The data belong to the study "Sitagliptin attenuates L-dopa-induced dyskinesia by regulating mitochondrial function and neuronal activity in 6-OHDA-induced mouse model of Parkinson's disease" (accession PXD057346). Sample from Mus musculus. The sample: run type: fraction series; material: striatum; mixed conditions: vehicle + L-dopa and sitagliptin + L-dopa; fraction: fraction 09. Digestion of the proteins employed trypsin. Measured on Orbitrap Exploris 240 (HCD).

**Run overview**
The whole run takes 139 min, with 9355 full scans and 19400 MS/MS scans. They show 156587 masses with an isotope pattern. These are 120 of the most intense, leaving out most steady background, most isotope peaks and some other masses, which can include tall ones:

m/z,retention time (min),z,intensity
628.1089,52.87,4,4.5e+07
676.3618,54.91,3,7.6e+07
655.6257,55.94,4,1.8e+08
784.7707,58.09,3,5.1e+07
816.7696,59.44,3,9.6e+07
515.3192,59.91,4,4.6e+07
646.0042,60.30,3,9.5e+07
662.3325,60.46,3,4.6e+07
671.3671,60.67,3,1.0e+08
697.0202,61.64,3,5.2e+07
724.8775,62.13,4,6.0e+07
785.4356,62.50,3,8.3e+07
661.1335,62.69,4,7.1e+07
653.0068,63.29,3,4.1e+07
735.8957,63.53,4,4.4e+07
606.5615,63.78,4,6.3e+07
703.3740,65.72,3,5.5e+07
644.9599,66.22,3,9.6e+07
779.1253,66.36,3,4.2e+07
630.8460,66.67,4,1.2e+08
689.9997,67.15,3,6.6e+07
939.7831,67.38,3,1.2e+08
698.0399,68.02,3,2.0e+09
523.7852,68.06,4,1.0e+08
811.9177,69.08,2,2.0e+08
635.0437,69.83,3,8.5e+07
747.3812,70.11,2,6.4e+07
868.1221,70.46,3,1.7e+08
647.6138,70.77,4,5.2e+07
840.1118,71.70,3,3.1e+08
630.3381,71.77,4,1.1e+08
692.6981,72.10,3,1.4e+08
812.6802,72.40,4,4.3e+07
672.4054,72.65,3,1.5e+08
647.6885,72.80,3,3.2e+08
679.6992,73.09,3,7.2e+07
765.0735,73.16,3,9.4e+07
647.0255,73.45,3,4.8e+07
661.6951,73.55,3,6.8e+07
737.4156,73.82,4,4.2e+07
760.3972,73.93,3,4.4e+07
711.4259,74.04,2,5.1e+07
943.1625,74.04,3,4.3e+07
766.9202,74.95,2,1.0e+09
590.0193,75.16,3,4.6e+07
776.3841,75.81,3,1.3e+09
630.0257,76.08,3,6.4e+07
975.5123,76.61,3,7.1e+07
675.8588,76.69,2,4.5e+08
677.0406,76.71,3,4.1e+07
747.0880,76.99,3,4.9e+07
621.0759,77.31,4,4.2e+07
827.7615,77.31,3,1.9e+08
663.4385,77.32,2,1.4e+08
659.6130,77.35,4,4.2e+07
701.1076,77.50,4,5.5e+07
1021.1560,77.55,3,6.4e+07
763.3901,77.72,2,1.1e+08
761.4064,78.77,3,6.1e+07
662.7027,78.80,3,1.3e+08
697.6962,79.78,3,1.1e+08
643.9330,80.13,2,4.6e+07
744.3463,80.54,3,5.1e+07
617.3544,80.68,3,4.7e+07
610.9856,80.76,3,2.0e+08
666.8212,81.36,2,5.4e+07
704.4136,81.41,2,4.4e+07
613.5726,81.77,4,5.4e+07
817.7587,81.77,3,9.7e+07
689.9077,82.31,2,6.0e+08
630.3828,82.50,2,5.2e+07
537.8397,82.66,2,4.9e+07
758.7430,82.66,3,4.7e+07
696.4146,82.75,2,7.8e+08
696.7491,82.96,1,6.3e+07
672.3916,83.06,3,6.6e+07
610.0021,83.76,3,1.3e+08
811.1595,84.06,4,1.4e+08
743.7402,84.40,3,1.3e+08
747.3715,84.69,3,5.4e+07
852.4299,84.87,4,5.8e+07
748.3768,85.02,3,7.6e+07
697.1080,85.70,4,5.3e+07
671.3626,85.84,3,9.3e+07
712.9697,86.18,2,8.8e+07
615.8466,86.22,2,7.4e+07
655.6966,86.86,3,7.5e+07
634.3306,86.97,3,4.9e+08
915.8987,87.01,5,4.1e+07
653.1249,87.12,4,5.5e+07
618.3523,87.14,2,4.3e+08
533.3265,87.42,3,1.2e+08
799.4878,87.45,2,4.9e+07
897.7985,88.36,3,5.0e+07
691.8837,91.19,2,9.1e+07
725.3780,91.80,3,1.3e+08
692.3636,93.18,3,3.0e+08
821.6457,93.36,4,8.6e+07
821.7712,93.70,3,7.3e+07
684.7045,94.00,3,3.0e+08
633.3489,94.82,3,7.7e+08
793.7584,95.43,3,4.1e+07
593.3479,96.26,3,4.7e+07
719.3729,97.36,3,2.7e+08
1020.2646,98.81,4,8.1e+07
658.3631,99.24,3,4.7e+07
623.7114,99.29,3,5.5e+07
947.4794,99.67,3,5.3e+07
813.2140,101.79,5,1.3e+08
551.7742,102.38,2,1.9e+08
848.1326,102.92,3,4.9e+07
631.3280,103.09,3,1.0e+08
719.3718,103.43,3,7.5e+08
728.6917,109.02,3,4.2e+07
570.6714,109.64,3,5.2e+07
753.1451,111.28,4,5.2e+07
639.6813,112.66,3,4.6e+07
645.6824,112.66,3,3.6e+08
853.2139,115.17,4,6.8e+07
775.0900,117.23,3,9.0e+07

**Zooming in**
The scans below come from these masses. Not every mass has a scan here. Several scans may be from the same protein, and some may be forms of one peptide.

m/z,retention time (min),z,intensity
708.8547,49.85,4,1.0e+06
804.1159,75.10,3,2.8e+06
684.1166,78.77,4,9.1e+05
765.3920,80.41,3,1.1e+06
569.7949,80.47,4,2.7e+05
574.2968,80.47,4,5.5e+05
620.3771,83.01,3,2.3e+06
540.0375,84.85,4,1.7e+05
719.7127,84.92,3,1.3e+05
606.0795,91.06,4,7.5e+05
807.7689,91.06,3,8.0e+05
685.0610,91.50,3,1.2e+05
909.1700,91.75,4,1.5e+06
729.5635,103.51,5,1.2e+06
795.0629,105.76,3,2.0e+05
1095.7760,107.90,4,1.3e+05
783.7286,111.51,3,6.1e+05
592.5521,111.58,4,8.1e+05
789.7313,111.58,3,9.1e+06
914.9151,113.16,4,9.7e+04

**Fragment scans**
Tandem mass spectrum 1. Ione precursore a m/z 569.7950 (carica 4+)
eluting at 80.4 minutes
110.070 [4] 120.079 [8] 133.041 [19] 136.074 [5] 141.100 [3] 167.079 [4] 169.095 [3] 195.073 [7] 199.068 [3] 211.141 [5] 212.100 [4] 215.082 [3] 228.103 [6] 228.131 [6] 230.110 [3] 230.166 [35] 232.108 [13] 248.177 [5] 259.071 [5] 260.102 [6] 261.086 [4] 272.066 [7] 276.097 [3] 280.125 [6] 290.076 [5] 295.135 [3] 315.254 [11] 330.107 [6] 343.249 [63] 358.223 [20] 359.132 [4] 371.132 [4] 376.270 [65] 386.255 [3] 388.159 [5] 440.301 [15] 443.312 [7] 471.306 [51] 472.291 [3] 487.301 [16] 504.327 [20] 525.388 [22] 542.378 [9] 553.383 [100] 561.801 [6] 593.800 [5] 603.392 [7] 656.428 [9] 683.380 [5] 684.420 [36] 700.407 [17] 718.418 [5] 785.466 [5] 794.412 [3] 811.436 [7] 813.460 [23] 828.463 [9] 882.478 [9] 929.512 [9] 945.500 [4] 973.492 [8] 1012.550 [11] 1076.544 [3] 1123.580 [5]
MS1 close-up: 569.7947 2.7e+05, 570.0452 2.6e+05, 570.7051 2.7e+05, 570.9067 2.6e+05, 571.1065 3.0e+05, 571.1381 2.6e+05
Peak identities:
y1 +K(tmt) 376.27
y2 +Q 504.33
y3 +V 603.39
y4 +D(-h2o) 700.41
y5 +Q 828.46
y6 +T 929.51
y7 +M(ox) 1076.54
b1 +(tmt)-L 343.25
b2 +P 440.30
b3 +L 553.38
b4 +M 684.42
b5 +E 813.46
b6 +C(cam) 973.49
y2-NH3 487.30
y4-NH3 683.38
y5-NH3 811.44
y7-CH4SO 1012.55
y8-H2O++ 593.80
a1 315.25
a3 525.39
a4 656.43
a5 785.47
a6 945.50
int(PL) 211.14
int(TQ-H2O) 212.10
int(VQ) 228.13
int(TQ) 230.11
int(C(cam)V-CO) 232.11
int(C(cam)V) 260.10
int(ME) 261.09
int(EC(cam)-H2O) 272.07
int(QM(ox)) 276.10
int(EC(cam)) 290.08
int(C(cam)VQ) 388.16
imm. C(cam) 133.04
cleaved tag 230.17
Putative peptide: (tmt)-LPLMEC(cam)VQM(ox)TQD(-h2o)VQK(tmt)
Assignment confidence: fairly confident
Protein: ATP-dependent 6-phosphofructokinase, platelet type (Pfkp, Q9WUA3)

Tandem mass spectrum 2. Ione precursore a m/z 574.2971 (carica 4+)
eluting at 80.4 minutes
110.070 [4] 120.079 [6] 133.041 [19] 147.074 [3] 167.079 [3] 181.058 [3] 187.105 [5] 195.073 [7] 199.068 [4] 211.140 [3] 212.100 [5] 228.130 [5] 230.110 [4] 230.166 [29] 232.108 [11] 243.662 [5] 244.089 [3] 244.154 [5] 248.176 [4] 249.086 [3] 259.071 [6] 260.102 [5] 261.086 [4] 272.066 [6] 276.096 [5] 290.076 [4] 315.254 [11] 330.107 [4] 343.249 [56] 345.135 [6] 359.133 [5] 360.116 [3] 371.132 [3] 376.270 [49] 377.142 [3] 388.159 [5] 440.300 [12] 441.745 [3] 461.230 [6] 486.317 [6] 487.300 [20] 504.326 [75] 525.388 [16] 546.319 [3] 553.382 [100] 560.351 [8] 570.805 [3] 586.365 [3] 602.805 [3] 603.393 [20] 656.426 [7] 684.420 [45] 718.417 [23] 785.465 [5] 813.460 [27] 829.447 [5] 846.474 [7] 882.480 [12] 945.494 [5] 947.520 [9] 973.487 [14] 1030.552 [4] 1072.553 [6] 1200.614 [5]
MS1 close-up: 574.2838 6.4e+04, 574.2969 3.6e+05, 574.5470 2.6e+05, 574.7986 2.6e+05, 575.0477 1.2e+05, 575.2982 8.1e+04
Compared with scan 1, this peptide measures about 18.01 Da heavier. Recurring here: that scan's b2, b3, b4, b5, b6, y1, y2 and y3. Moved by the same mass: scan 1's y4 to 718.42, y5 to 846.47, y6 to 947.52.
Peak identities:
y1 +K(tmt) 376.27
y2 +Q 504.33
y3 +V 603.39
y4 +D 718.42
y5 +Q 846.47
y6 +T 947.52
b1 +(tmt)-L 343.25
b2 +P 440.30
b3 +L 553.38
b4 +M 684.42
b5 +E 813.46
b6 +C(cam) 973.49
b7 +V 1072.55
b8 +Q 1200.61
y2-H2O 486.32
y2-NH3 487.30
y2-NH3++ 244.15
y3-NH3 586.37
y5-NH3 829.45
y7-CH4SO 1030.55
y8-H2O++ 602.81
a1 315.25
a3 525.39
a4 656.43
a5 785.47
a6 945.49
int(PL) 211.14
int(TQ-H2O) 212.10
int(VQ) 228.13
int(TQ) 230.11
int(C(cam)V-CO) 232.11
int(QD) 244.09
int(M(ox)T) 249.09
int(C(cam)V) 260.10
int(ME) 261.09
int(EC(cam)-H2O) 272.07
int(QM(ox)) 276.10
int(EC(cam)) 290.08
int(TQD) 345.14
int(QM(ox)T-H2O) 359.13
int(QM(ox)T) 377.14
int(C(cam)VQ) 388.16
imm. C(cam) 133.04
cleaved tag 230.17
Putative peptide: (tmt)-LPLMEC(cam)VQM(ox)TQDVQK(tmt)
Assignment confidence: confident
Protein: ATP-dependent 6-phosphofructokinase, platelet type (Pfkp, Q9WUA3)

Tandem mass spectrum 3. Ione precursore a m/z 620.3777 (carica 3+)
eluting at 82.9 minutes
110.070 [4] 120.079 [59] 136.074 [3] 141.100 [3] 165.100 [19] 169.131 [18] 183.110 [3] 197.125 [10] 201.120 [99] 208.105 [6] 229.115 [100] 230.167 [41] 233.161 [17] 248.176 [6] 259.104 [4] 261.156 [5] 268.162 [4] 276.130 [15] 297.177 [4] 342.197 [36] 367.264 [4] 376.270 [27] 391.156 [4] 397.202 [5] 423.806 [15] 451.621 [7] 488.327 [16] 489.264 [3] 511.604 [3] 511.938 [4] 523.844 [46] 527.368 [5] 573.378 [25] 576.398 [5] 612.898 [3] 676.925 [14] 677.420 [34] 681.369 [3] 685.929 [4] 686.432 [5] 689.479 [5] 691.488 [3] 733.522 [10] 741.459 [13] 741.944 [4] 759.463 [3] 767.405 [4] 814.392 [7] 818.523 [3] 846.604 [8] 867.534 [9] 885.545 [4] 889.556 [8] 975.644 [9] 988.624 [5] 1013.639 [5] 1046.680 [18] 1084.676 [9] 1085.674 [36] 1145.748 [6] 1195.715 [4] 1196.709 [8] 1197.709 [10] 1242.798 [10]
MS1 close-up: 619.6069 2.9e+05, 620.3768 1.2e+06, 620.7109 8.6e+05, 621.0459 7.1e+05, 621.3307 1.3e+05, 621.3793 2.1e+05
Peak identities:
y1 +K(tmt) 376.27
y2 +K(tmt) 733.52
y2++ 367.26
y3 +L 846.60
y3++ 423.81
y4 +E 975.64
y4++ 488.33
y5 +A 1046.68
y5++ 523.84
y6 +V 1145.75
y6++ 573.38
y7 +P 1242.80
y8++ +Q 685.93
y9++ +F 759.46
b2 +DL 229.12
b3 +L 342.20
b4 +F 489.26
y7-H2O++ 612.90
y8-H2O++ 676.93
y8-NH3++ 677.42
a2 201.12
int(PV-CO) 169.13
int(PV) 197.13
int(LF-CO) 233.16
int(LF) 261.16
int(PVA) 268.16
int(FQ) 276.13
int(PVAE) 397.20
int(PVAELK(tmt)) 867.53
imm. F 120.08
cleaved tag 230.17
y8++ isotope 686.43
Putative peptide: DLLFQPVAELK(tmt)K(tmt)
Assignment confidence: confident
Protein: ATP-dependent 6-phosphofructokinase, platelet type (Pfkp, Q9WUA3)

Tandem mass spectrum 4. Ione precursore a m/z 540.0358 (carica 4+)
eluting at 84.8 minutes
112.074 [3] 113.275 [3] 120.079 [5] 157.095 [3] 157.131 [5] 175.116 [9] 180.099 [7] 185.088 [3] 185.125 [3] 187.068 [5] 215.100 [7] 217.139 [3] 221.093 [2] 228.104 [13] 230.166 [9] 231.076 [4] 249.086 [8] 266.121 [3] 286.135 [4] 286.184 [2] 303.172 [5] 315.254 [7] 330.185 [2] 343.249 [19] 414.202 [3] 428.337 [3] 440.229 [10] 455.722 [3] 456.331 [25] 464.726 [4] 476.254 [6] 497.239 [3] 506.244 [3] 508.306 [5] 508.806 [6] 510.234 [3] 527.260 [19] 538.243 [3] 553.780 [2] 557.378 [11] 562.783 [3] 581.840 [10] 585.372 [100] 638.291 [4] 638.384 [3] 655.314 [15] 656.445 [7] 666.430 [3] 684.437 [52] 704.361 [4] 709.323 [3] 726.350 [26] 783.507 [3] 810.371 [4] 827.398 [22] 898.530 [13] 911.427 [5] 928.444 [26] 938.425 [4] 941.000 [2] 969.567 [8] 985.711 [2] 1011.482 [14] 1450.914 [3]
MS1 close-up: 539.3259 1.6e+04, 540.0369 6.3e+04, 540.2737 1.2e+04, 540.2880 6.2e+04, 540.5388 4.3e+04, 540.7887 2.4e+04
Peak identities:
y1 +R 175.12
y2 +Q 303.17
y3 +H 440.23
y4 +S 527.26
y5 +Q 655.31
y6 +A 726.35
y7 +T 827.40
y7++ 414.20
y8 +T 928.44
y8++ 464.73
y9++ +M(ox) 538.24
b1 +(tmt)-I 343.25
b2 +I 456.33
b3 +E 585.37
b4 +V 684.44
b5 +V 783.51
b6 +D 898.53
b7 +A 969.57
y4-NH3 510.23
y5-NH3 638.29
y6-NH3 709.32
y7-NH3 810.37
y8-NH3 911.43
y8-H2O++ 455.72
y9-CH4SO 1011.48
y9-CH4SO++ 506.24
b4-H2O 666.43
a1 315.25
a2 428.34
a3 557.38
a4 656.45
int(AI-CO) 157.13
int(AI) 185.13
int(DA) 187.07
int(VD) 215.10
int(M(ox)T-CO) 221.09
int(M(ox)T-H2O) 231.08
int(M(ox)T) 249.09
int(HQ) 266.12
int(VDA) 286.14
cleaved tag 230.17
Putative peptide: (tmt)-IIEVVDAIM(ox)TTAQSHQR
Assignment confidence: confident
Protein: ATP-dependent 6-phosphofructokinase, platelet type (Pfkp, Q9WUA3)

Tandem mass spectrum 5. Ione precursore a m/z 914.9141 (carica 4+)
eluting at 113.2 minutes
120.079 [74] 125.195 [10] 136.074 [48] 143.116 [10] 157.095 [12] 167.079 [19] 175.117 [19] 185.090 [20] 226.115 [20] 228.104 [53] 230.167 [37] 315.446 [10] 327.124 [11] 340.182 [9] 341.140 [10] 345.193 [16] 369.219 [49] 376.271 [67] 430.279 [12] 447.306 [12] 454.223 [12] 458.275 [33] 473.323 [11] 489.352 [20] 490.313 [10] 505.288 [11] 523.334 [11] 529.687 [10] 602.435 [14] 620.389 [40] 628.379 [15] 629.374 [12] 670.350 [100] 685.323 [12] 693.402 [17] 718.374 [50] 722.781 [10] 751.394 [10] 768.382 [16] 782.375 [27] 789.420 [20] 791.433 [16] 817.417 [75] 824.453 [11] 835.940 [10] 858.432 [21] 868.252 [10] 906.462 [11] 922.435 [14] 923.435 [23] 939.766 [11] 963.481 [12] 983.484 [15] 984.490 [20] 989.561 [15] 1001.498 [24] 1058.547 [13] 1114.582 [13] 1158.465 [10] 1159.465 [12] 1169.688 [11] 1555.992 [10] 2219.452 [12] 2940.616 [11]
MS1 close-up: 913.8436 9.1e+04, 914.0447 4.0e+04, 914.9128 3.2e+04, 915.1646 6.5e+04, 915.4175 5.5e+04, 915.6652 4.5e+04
Peak identities:
y1 +R 175.12
y5 685.32
y6 +P 782.38
b1 +(tmt)-D 345.19
b2 +L 458.28
b4 +PD 670.35
b5 +F 817.42
b7 +PS 1001.50
b8 +I 1114.58
y6-CH4SO 718.37
y8-CH4SO 922.44
b7-H2O 983.48
a2 430.28
a5 789.42
int(PAG) 226.12
int(DPAG) 341.14
int(PAGLD) 454.22
imm. F 120.08
imm. Y 136.07
cleaved tag 230.17
Putative peptide: (tmt)-DLPDFPSINVDPAGLDDEDDTSIGM(ox)PSLM(ox)YR
Assignment confidence: fairly confident
Protein: Reticulophagy regulator 3 (Retreg3, Q9CQV4)

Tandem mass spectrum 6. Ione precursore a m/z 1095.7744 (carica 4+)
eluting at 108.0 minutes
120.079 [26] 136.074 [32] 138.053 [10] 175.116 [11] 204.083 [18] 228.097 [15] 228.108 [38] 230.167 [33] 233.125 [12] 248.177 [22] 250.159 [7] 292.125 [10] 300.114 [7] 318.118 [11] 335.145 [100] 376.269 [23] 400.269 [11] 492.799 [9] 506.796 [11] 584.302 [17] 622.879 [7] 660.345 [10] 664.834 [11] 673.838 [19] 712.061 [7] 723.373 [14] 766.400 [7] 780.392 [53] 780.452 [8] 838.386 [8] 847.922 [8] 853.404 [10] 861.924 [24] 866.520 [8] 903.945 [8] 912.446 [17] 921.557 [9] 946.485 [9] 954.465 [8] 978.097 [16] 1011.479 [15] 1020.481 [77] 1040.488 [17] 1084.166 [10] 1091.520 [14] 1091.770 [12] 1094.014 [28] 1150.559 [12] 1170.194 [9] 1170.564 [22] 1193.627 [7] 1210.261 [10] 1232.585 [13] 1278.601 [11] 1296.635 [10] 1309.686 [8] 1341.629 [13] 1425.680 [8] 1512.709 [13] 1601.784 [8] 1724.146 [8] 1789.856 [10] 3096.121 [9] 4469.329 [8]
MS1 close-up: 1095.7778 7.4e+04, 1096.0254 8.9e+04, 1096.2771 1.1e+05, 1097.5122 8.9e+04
Peak identities:
y1 +R 175.12
y2 +C(cam) 335.15
y8++ 584.30
y9 +E 1296.64
y10 +E 1425.68
y11 +S 1512.71
y12++ +Y 838.39
y15++ +YQL 1040.49
y17++ +FI 1170.56
y19++ +TD 1278.60
b2 +(tmt)-GL 400.27
b7++ 506.80
b10++ +SC(cam)S 673.84
b11++ +V 723.37
b12++ +N 780.39
b13++ +Y 861.92
b14++ +T 912.45
b16++ +TD 1020.48
b17++ +F 1094.01
b18++ +I 1150.56
y2-NH3 318.12
b6-NH3 866.52
b10-H2O++ 664.83
b13-NH3++ 853.40
b15-NH3++ 954.47
b16-H2O++ 1011.48
int(YQ) 292.13
imm. F 120.08
imm. Y 136.07
cleaved tag 230.17
Putative peptide: (tmt)-GLVLRN(deam)ESC(cam)SVNYTTDFIYQLYSEEGK(tmt)GVFDC(cam)R at M+1
Assignment confidence: fairly confident
Protein: ATP-dependent 6-phosphofructokinase, platelet type (Pfkp, Q9WUA3)

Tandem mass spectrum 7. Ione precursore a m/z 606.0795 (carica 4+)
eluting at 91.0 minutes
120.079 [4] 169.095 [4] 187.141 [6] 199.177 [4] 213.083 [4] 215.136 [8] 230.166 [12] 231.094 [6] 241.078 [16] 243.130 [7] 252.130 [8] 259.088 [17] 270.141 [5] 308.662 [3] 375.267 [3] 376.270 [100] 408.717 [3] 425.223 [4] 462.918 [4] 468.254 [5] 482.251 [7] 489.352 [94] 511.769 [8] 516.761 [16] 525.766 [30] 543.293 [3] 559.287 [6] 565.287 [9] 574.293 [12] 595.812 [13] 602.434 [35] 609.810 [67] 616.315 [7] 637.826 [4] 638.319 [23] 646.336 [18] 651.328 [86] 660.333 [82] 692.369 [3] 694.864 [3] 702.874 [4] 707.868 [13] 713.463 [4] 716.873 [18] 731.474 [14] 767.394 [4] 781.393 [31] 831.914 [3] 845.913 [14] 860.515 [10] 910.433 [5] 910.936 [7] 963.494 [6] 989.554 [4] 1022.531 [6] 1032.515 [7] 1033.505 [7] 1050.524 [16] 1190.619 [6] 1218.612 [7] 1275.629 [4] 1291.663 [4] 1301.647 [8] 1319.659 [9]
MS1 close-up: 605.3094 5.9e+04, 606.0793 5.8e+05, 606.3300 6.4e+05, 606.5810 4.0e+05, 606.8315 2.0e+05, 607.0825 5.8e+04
Peak identities:
y1 +K(tmt) 376.27
y2 +I 489.35
y3 +L 602.43
y4 +E 731.47
y5 +E 860.52
y6 +E 989.55
b3 +(tmt)-DRD 616.32
b3++ 308.66
b5++ +VT 408.72
b6 +F 963.49
b6++ 482.25
b7 +S 1050.52
b7++ 525.77
b8++ +P 574.29
b9 +A 1218.61
b9++ 609.81
b10 +T 1319.66
b10++ 660.33
b11++ +I 716.87
b12++ +E 781.39
b13++ +E 845.91
b14++ +E 910.43
y4-H2O 713.46
b7-H2O 1032.52
b7-NH3 1033.51
b7-H2O++ 516.76
b8-H2O++ 565.29
b10-H2O 1301.65
b10-H2O++ 651.33
b11-H2O++ 707.87
a7 1022.53
a9 1190.62
a10 1291.66
int(PA) 169.10
int(TI-CO) 187.14
int(TI) 215.14
int(EE-CO) 231.09
int(EE-H2O) 241.08
int(IE) 243.13
int(PAT-H2O) 252.13
int(EE) 259.09
int(PAT) 270.14
imm. F 120.08
cleaved tag 230.17
b14++ isotope 910.94
Putative peptide: (tmt)-DRDVTFSPATIEEELIK(tmt)
Assignment confidence: confident
Protein: Mesencephalic astrocyte-derived neurotrophic factor (Manf, Q9CXI5)

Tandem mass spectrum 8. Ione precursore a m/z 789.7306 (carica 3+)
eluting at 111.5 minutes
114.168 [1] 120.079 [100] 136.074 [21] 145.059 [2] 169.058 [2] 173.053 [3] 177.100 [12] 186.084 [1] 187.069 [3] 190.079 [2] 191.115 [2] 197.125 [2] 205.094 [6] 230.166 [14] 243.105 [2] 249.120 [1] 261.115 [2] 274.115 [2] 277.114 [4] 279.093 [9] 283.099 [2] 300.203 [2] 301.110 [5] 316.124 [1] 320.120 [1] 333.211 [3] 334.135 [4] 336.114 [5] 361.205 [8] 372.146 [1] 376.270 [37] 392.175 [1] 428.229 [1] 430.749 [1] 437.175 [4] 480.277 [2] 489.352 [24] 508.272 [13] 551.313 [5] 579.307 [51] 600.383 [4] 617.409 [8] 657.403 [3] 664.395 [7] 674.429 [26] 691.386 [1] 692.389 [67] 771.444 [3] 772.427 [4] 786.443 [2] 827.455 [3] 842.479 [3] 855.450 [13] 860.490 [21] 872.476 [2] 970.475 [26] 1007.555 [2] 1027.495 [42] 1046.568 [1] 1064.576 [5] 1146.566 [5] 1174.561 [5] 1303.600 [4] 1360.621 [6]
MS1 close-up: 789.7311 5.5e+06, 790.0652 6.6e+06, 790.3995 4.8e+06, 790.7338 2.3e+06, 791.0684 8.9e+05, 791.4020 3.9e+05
Peak identities:
y1 +K(tmt) 376.27
y2 +I 489.35
y3 +Q 617.41
y4 +G 674.43
y6 +AN(deam) 860.49
y6++ 430.75
y7 +F 1007.56
y8 +G 1064.58
b1 +(tmt)-M 361.21
b2 +F 508.27
b3 +A 579.31
b4 +I 692.39
b5 +Y 855.45
b6 +D 970.48
b7 +G 1027.50
b8 +F 1174.56
b9 +E 1303.60
b10 +G 1360.62
y3-NH3 600.38
y4-NH3 657.40
y5-NH3 772.43
a1 333.21
a2 480.28
a3 551.31
a4 664.40
a5 827.46
a8 1146.57
int(DG-CO) 145.06
int(EG-H2O) 169.06
int(DG) 173.05
int(GF-CO) 177.10
int(GQ) 186.08
int(EG) 187.07
int(GF) 205.09
int(FE-CO) 249.12
int(FE) 277.11
int(YD) 279.09
int(N(deam)GQ) 301.11
int(GFE-H2O) 316.12
int(DGF) 320.12
int(GFE) 334.14
int(YDG) 336.11
int(AN(deam)GQ) 372.15
int(IYD) 392.18
imm. F 120.08
imm. Y 136.07
cleaved tag 230.17
Putative peptide: (tmt)-MFAIYDGFEGFAN(deam)GQIK(tmt)
Assignment confidence: confident
Protein: ATP-dependent 6-phosphofructokinase, platelet type (Pfkp, Q9WUA3)

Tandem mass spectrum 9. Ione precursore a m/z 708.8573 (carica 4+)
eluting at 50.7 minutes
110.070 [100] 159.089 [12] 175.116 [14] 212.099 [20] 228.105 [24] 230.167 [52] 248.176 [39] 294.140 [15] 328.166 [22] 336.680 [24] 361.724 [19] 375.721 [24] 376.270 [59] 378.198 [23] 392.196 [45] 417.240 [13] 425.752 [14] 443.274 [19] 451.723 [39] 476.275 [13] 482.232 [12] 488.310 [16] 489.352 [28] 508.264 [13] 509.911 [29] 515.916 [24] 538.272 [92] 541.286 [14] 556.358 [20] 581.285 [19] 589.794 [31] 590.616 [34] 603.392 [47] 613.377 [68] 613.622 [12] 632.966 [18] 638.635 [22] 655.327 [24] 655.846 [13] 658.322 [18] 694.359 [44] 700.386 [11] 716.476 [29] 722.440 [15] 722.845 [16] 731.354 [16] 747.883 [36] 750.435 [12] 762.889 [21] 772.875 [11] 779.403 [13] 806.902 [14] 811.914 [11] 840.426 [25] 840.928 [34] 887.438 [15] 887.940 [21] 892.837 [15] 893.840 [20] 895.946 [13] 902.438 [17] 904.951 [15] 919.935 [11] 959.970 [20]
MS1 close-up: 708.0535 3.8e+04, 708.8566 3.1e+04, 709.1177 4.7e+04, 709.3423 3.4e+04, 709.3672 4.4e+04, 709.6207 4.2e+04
Peak identities:
y1 +K(tmt) 376.27
y6++ 476.28
y9++ +PFD 655.85
y11++ +PS 747.88
y13++ +GA 811.91
y14++ +G 840.43
b2 +(tmt)-NV 443.27
b3 +L 556.36
b4 +G 613.38
b5 +H 750.44
b5++ 375.72
y15-NH3++ 895.95
y16-NH3++ 959.97
a5 722.44
imm. H 110.07
cleaved tag 230.17
y14++ isotope 840.93
Putative peptide: (tmt)-NVLGHM(ox)QQGGAPSPFDRNFGTK(tmt)
Assignment confidence: fairly confident
Protein: ATP-dependent 6-phosphofructokinase, platelet type (Pfkp, Q9WUA3)

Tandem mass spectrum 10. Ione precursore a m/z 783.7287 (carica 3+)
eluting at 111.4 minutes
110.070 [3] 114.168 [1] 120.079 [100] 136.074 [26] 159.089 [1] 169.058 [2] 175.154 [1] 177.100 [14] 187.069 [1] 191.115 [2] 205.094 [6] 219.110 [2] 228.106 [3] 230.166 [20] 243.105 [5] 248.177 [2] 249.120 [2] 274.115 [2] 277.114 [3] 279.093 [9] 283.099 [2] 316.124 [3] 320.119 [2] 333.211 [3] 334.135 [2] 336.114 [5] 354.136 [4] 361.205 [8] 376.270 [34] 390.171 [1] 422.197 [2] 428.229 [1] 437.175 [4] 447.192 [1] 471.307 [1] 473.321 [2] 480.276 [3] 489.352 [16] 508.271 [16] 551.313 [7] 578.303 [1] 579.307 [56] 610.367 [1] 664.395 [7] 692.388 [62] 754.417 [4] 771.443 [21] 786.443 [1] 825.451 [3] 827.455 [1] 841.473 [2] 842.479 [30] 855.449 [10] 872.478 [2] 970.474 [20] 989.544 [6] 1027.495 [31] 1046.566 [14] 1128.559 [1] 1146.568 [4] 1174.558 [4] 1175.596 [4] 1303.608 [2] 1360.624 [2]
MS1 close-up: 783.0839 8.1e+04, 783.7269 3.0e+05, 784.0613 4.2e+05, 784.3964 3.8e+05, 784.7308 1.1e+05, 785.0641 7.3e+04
Compared with scan 8, the neutral mass is about 18.01 Da lighter. The peaks in common include that scan's b5, b6, b7, b8, b9, b10, y1 and y2. Shifted by that mass: that scan's y6 to 842.48, y7 to 989.54, y8 to 1046.57.
Peak identities:
y1 +K(tmt) 376.27
y2 +I 489.35
y5 +N(-nh3)GQ 771.44
y6 +A 842.48
y7 +F 989.54
y8 +G 1046.57
y9 +E 1175.60
b1 +(tmt)-M 361.21
b2 +F 508.27
b3 +A 579.31
b4 +I 692.39
b5 +Y 855.45
b6 +D 970.47
b7 +G 1027.50
b8 +F 1174.56
b9 +E 1303.61
b10 +G 1360.62
y5-NH3 754.42
y6-NH3 825.45
a1 333.21
a2 480.28
a3 551.31
a4 664.40
a5 827.46
a8 1146.57
int(AN(-nh3)) 169.06
int(GF-CO) 177.10
int(EG) 187.07
int(FA-CO) 191.12
int(GF) 205.09
int(FA) 219.11
int(FE-CO) 249.12
int(FE) 277.11
int(YD) 279.09
int(N(-nh3)GQ) 283.10
int(FAN(-nh3)) 316.12
int(DGF) 320.12
int(GFE) 334.14
int(YDG) 336.11
int(AN(-nh3)GQ) 354.14
imm. F 120.08
imm. Y 136.07
cleaved tag 230.17
Putative peptide: (tmt)-MFAIYDGFEGFAN(-nh3)GQIK(tmt)
Assignment confidence: tentative
Not ruled out: (tmt)-MFAIYDGFEGFANGQ(-nh3)IK(tmt) [doubtful]
The site of the modification is ambiguous.
Protein: ATP-dependent 6-phosphofructokinase, platelet type (Pfkp, Q9WUA3), if the peptide is right

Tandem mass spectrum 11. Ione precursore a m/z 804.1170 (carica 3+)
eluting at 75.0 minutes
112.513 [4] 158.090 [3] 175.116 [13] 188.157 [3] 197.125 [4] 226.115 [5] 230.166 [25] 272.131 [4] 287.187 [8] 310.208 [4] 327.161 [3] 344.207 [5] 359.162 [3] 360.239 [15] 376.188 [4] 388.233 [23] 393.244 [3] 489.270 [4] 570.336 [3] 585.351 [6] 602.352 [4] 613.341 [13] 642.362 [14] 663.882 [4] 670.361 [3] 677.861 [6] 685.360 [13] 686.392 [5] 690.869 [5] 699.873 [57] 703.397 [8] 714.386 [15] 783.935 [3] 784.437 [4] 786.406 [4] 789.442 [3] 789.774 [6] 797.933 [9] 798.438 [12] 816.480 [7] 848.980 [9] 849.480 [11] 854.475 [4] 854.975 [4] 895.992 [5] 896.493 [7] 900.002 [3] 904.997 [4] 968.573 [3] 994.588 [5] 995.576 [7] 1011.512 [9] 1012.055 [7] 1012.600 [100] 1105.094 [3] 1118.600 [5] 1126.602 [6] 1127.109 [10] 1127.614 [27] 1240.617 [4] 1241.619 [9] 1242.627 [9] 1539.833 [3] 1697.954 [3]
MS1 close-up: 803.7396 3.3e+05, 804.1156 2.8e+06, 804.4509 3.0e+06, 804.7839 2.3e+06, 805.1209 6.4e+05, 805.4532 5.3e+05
Peak identities:
y1 +R 175.12
y3 +SN 376.19
y4 +L 489.27
y5 +L 602.35
y6 +T 703.40
y7 +L 816.48
y9 +PV 1012.60
y10 +D 1127.61
y13++ +PK(tmt)D 848.98
y16++ +PQT 1012.06
b1 +(tmt)-G 287.19
b2 +T 388.23
b4 +PQ 613.34
b5 +T 714.39
b8++ +PK(tmt)D 642.36
b9++ +D 699.87
b11++ +PV 797.93
b12++ +L 854.48
b13++ +T 905.00
y1-NH3 158.09
y2-NH3 272.13
y3-NH3 359.16
y9-H2O 994.59
y9-NH3 995.58
b9-H2O++ 690.87
b13-H2O++ 895.99
a2 360.24
a4 585.35
a5 686.39
precursor-NH3+++ 798.44
int(PV) 197.13
int(PQ) 226.12
int(PVL) 310.21
int(TPQ) 327.16
int(PK(tmt)D) 570.34
int(PK(tmt)DD) 685.36
int(PQTPK(tmt)D) 896.49
cleaved tag 230.17
y13++ isotope 849.48
b12++ isotope 854.98
Putative peptide: (tmt)-GTPQTPK(tmt)DDPVLTLLSNR
Assignment confidence: confident
Protein: Metal transporter CNNM1 (Cnnm1, Q0GA42)

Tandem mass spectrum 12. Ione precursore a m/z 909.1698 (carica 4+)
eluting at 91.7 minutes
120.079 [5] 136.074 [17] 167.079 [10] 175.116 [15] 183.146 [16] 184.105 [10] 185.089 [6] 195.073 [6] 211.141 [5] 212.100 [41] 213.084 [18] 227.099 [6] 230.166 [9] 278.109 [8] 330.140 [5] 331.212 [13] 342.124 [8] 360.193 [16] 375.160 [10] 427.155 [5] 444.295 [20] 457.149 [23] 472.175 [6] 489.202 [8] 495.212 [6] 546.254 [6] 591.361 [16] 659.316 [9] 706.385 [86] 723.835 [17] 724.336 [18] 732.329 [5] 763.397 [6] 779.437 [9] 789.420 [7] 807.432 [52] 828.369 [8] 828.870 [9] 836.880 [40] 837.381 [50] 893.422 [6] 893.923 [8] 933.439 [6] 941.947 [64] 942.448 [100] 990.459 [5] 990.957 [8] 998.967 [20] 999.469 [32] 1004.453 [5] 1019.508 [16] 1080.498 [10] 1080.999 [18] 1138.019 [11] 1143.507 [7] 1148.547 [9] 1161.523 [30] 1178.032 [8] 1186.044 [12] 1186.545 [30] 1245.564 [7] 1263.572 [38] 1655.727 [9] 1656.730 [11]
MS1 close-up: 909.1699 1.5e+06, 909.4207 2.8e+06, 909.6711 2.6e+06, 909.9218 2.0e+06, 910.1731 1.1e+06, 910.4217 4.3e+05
Peak identities:
y1 +R 175.12
y3 +GQ 360.19
y5 +GE 546.25
y6 +W 732.33
y11 1161.52
y12++ +R 659.32
y13++ +E 723.84
y15++ +PE 836.88
y16++ +L 893.42
y17++ +P 941.95
y18++ +N 998.97
y19++ +Y 1080.50
y21++ +PN 1186.04
b1 +(tmt)-T 331.21
b2 +I 444.30
b3 +F 591.36
b4 +D 706.39
b5 +T 807.43
b7 +PD 1019.51
b8 +E 1148.55
b9 +D 1263.57
y11-H2O 1143.51
y15-NH3 1655.73
y15-NH3++ 828.37
y17-NH3++ 933.44
y18-NH3++ 990.46
b5-H2O 789.42
b9-H2O 1245.56
a5 779.44
int(PL-CO) 183.15
int(PN-CO) 184.11
int(PD-CO) 185.09
int(PL) 211.14
int(PN) 212.10
int(PD) 213.08
int(PE) 227.10
int(NY) 278.11
int(PDE) 342.12
int(PNY) 375.16
int(PDED) 457.15
int(PNYN) 489.20
imm. F 120.08
imm. Y 136.07
cleaved tag 230.17
y13++ isotope 724.34
y15-NH3++ isotope 828.87
y15++ isotope 837.38
y16++ isotope 893.92
y17++ isotope 942.45
y18-NH3++ isotope 990.96
y18++ isotope 999.47
y19++ isotope 1081.00
y21++ isotope 1186.55
y15-NH3 isotope 1656.73
Putative peptide: (tmt)-TIFDTPDEDPNYNPLPEERPGGFAWGEGQR
Assignment confidence: confident
Protein: Derlin-2 (Derl2, Q8BNI4)

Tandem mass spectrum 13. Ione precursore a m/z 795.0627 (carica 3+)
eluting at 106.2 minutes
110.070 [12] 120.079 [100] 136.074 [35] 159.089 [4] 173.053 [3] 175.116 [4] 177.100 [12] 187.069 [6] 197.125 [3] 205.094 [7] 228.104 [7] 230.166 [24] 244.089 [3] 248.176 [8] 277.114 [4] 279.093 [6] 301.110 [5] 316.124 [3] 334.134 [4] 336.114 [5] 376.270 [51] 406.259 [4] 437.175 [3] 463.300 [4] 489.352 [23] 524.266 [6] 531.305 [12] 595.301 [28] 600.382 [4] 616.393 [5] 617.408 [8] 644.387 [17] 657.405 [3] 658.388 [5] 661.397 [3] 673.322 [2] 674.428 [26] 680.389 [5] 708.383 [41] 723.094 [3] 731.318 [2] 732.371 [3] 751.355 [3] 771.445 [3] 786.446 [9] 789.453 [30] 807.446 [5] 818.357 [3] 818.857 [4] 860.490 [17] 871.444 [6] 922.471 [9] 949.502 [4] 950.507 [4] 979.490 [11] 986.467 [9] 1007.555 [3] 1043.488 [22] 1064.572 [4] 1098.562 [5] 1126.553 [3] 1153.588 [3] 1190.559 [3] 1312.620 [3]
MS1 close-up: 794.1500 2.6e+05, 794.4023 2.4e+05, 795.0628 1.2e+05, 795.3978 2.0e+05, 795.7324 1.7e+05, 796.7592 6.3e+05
Against scan 8, this peptide measures about 16.00 Da heavier. Recurring here: scan 8's y1, y2, y3, y4, y6, y7 and y8. Moved by the same mass: scan 8's b2 to 524.27, b3 to 595.30, b4 to 708.38, b5 to 871.44, b6 to 986.47.
Peak identities:
y1 +K(tmt) 376.27
y2 +I 489.35
y3 +Q 617.41
y4 +G 674.43
y5 +N(deam) 789.45
y6 +A 860.49
y7 +F 1007.56
y8 +G 1064.57
b2 +(tmt)-M(ox)F 524.27
b3 +A 595.30
b4 +I 708.38
b5 +Y 871.44
b6 +D 986.47
b7 +G 1043.49
b8 +F 1190.56
y3-NH3 600.38
y4-NH3 657.41
b3-CH4SO 531.31
b4-CH4SO 644.39
b5-CH4SO 807.45
b6-CH4SO 922.47
b7-CH4SO 979.49
b8-CH4SO 1126.55
b10-CH4SO 1312.62
a4 680.39
int(DG) 173.05
int(GF-CO) 177.10
int(EG) 187.07
int(GF) 205.09
int(AN(deam)G) 244.09
int(FE) 277.11
int(YD) 279.09
int(N(deam)GQ) 301.11
int(GFE-H2O) 316.12
int(GFE) 334.13
int(YDG) 336.11
imm. F 120.08
imm. Y 136.07
cleaved tag 230.17
Putative peptide: (tmt)-M(ox)FAIYDGFEGFAN(deam)GQIK(tmt)
Assignment confidence: confident
Protein: ATP-dependent 6-phosphofructokinase, platelet type (Pfkp, Q9WUA3)

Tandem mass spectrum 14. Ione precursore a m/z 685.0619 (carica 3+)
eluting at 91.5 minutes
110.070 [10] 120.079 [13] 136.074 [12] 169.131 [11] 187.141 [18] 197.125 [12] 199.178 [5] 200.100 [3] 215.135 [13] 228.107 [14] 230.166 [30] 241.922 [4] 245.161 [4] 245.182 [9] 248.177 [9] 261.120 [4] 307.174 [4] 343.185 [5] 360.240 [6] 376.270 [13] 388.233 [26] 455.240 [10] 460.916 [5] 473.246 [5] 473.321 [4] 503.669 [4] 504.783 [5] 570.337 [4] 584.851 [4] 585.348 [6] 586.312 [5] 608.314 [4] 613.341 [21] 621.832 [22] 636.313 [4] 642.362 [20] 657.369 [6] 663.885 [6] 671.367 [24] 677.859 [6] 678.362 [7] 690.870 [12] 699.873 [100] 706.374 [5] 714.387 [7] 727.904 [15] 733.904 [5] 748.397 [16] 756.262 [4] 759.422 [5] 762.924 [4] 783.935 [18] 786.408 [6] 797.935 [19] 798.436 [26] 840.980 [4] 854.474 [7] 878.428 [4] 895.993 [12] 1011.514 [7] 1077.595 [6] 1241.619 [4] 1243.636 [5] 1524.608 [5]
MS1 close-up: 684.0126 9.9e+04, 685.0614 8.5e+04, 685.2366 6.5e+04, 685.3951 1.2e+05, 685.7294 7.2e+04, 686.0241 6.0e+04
Relative to scan 11, this peptide measures about 357.17 Da lighter. Shared peaks include that scan's b2, b4, b5, b8++, b9++, b11++ and b12++. Moved by the same mass: scan 11's y5 to 245.18 (y2 here).
Peak identities:
y2 +LL 245.18
b2 +(tmt)-GT 388.23
b4 +PQ 613.34
b5 +T 714.39
b7++ +PK(tmt) 584.85
b8++ +D 642.36
b9++ +D 699.87
b10++ +P 748.40
b11++ +V 797.94
b12++ +L 854.47
b9-H2O++ 690.87
b13-H2O++ 895.99
a2 360.24
a4 585.35
int(PK(tmt)D) 570.34
cleaved tag 230.17
b11++ isotope 798.44
Putative peptide: (tmt)-GTPQTPK(tmt)DDPVLTLL
Assignment confidence: confident
Protein: Metal transporter CNNM1 (Cnnm1, Q0GA42)

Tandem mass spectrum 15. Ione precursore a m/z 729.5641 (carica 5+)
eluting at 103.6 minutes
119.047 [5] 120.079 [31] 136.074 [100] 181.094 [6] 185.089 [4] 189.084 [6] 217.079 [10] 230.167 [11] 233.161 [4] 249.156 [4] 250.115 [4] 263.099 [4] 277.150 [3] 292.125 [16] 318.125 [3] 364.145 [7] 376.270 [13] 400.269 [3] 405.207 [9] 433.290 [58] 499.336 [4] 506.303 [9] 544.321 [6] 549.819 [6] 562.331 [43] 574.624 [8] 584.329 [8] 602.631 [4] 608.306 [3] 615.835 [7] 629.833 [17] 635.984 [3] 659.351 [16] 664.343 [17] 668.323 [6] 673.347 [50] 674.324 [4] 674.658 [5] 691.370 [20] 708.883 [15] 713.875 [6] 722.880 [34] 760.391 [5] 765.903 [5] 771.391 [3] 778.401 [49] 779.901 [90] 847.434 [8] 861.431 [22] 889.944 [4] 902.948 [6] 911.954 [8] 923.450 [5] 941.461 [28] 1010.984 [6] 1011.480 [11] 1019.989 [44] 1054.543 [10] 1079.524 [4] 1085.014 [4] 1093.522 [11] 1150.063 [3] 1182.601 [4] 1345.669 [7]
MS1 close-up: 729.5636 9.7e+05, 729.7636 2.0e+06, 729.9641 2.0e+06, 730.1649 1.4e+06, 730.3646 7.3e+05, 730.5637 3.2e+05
Peak identities:
y1 +K(tmt) 376.27
y2 +G 433.29
y3 +E 562.33
y4 +E 691.37
y5 +S 778.40
y6 +Y 941.46
y7 +L 1054.54
y8 +Q 1182.60
y9 +Y 1345.67
b2 +(tmt)-GL 400.27
b3 +V 499.34
b7++ 506.30
b8++ +S 549.82
b9++ +C(cam) 629.83
b10++ +S 673.35
b11++ +V 722.88
b12++ +N 779.90
b13++ +Y 861.43
b14++ +T 911.95
b16++ +TD 1019.99
b17++ +F 1093.52
b18++ +I 1150.06
y3-H2O 544.32
y5-H2O 760.39
y6-H2O 923.45
b10-H2O++ 664.34
b11-H2O++ 713.88
b12-NH3++ 771.39
b14-H2O++ 902.95
b16-H2O++ 1010.98
b16-NH3++ 1011.48
b17-NH3++ 1085.01
int(ES-CO) 189.08
int(ES) 217.08
int(IY-CO) 249.16
int(DF) 263.10
int(IY) 277.15
int(YQ) 292.13
int(TTD) 318.13
int(TDF) 364.15
int(IYQ) 405.21
imm. F 120.08
imm. Y 136.07
cleaved tag 230.17
Putative peptide: (tmt)-GLVLRNESC(cam)SVNYTTDFIYQLYSEEGK(tmt)
Assignment confidence: confident
Protein: ATP-dependent 6-phosphofructokinase, platelet type (Pfkp, Q9WUA3)

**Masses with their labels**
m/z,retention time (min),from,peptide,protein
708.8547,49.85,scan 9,(tmt)-NVLGHM(ox)QQGGAPSPFDRNFGTK(tmt),Pfkp
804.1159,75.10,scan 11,(tmt)-GTPQTPK(tmt)DDPVLTLLSNR,Cnnm1
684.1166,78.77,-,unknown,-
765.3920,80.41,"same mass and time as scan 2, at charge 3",(tmt)-LPLMEC(cam)VQM(ox)TQDVQK(tmt),Pfkp
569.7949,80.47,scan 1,(tmt)-LPLMEC(cam)VQM(ox)TQD(-h2o)VQK(tmt),Pfkp
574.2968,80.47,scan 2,(tmt)-LPLMEC(cam)VQM(ox)TQDVQK(tmt),Pfkp
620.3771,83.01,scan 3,DLLFQPVAELK(tmt)K(tmt),Pfkp
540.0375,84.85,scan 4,(tmt)-IIEVVDAIM(ox)TTAQSHQR,Pfkp
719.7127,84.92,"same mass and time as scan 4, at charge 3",(tmt)-IIEVVDAIM(ox)TTAQSHQR,Pfkp
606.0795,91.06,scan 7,(tmt)-DRDVTFSPATIEEELIK(tmt),Manf
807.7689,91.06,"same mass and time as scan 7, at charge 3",(tmt)-DRDVTFSPATIEEELIK(tmt),Manf
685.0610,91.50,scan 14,(tmt)-GTPQTPK(tmt)DDPVLTLL,Cnnm1
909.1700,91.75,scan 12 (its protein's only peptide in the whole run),(tmt)-TIFDTPDEDPNYNPLPEERPGGFAWGEGQR,Derl2 (rests on one peptide)
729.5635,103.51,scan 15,(tmt)-GLVLRNESC(cam)SVNYTTDFIYQLYSEEGK(tmt),Pfkp
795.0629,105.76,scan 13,(tmt)-M(ox)FAIYDGFEGFAN(deam)GQIK(tmt),Pfkp
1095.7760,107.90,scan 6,(tmt)-GLVLRN(deam)ESC(cam)SVNYTTDFIYQLYSEEGK(tmt)GVFDC(cam)R at M+1,Pfkp
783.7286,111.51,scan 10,(tmt)-MFAIYDGFEGFAN(-nh3)GQIK(tmt) (uncertain),"Pfkp, if the peptide is right"
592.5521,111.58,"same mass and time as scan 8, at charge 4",(tmt)-MFAIYDGFEGFAN(deam)GQIK(tmt),Pfkp
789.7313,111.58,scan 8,(tmt)-MFAIYDGFEGFAN(deam)GQIK(tmt),Pfkp
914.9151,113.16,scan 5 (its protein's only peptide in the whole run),(tmt)-DLPDFPSINVDPAGLDDEDDTSIGM(ox)PSLM(ox)YR,Retreg3 (rests on one peptide)

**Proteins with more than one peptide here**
- Scans 1, 2, 3, 4, 6, 8, 9, 13 and 15: 7 peptides of ATP-dependent 6-phosphofructokinase, platelet type (Pfkp, Q9WUA3). These scans cover residues 193-209, 354-368, 442-458, 632-664, 666-687 and 725-736 of its 784 residues. Scan 10 may belong here too.
- Scans 11 and 14: 2 peptides of Metal transporter CNNM1 (Cnnm1, Q0GA42). These scans cover residues 820-837 of its 951 residues.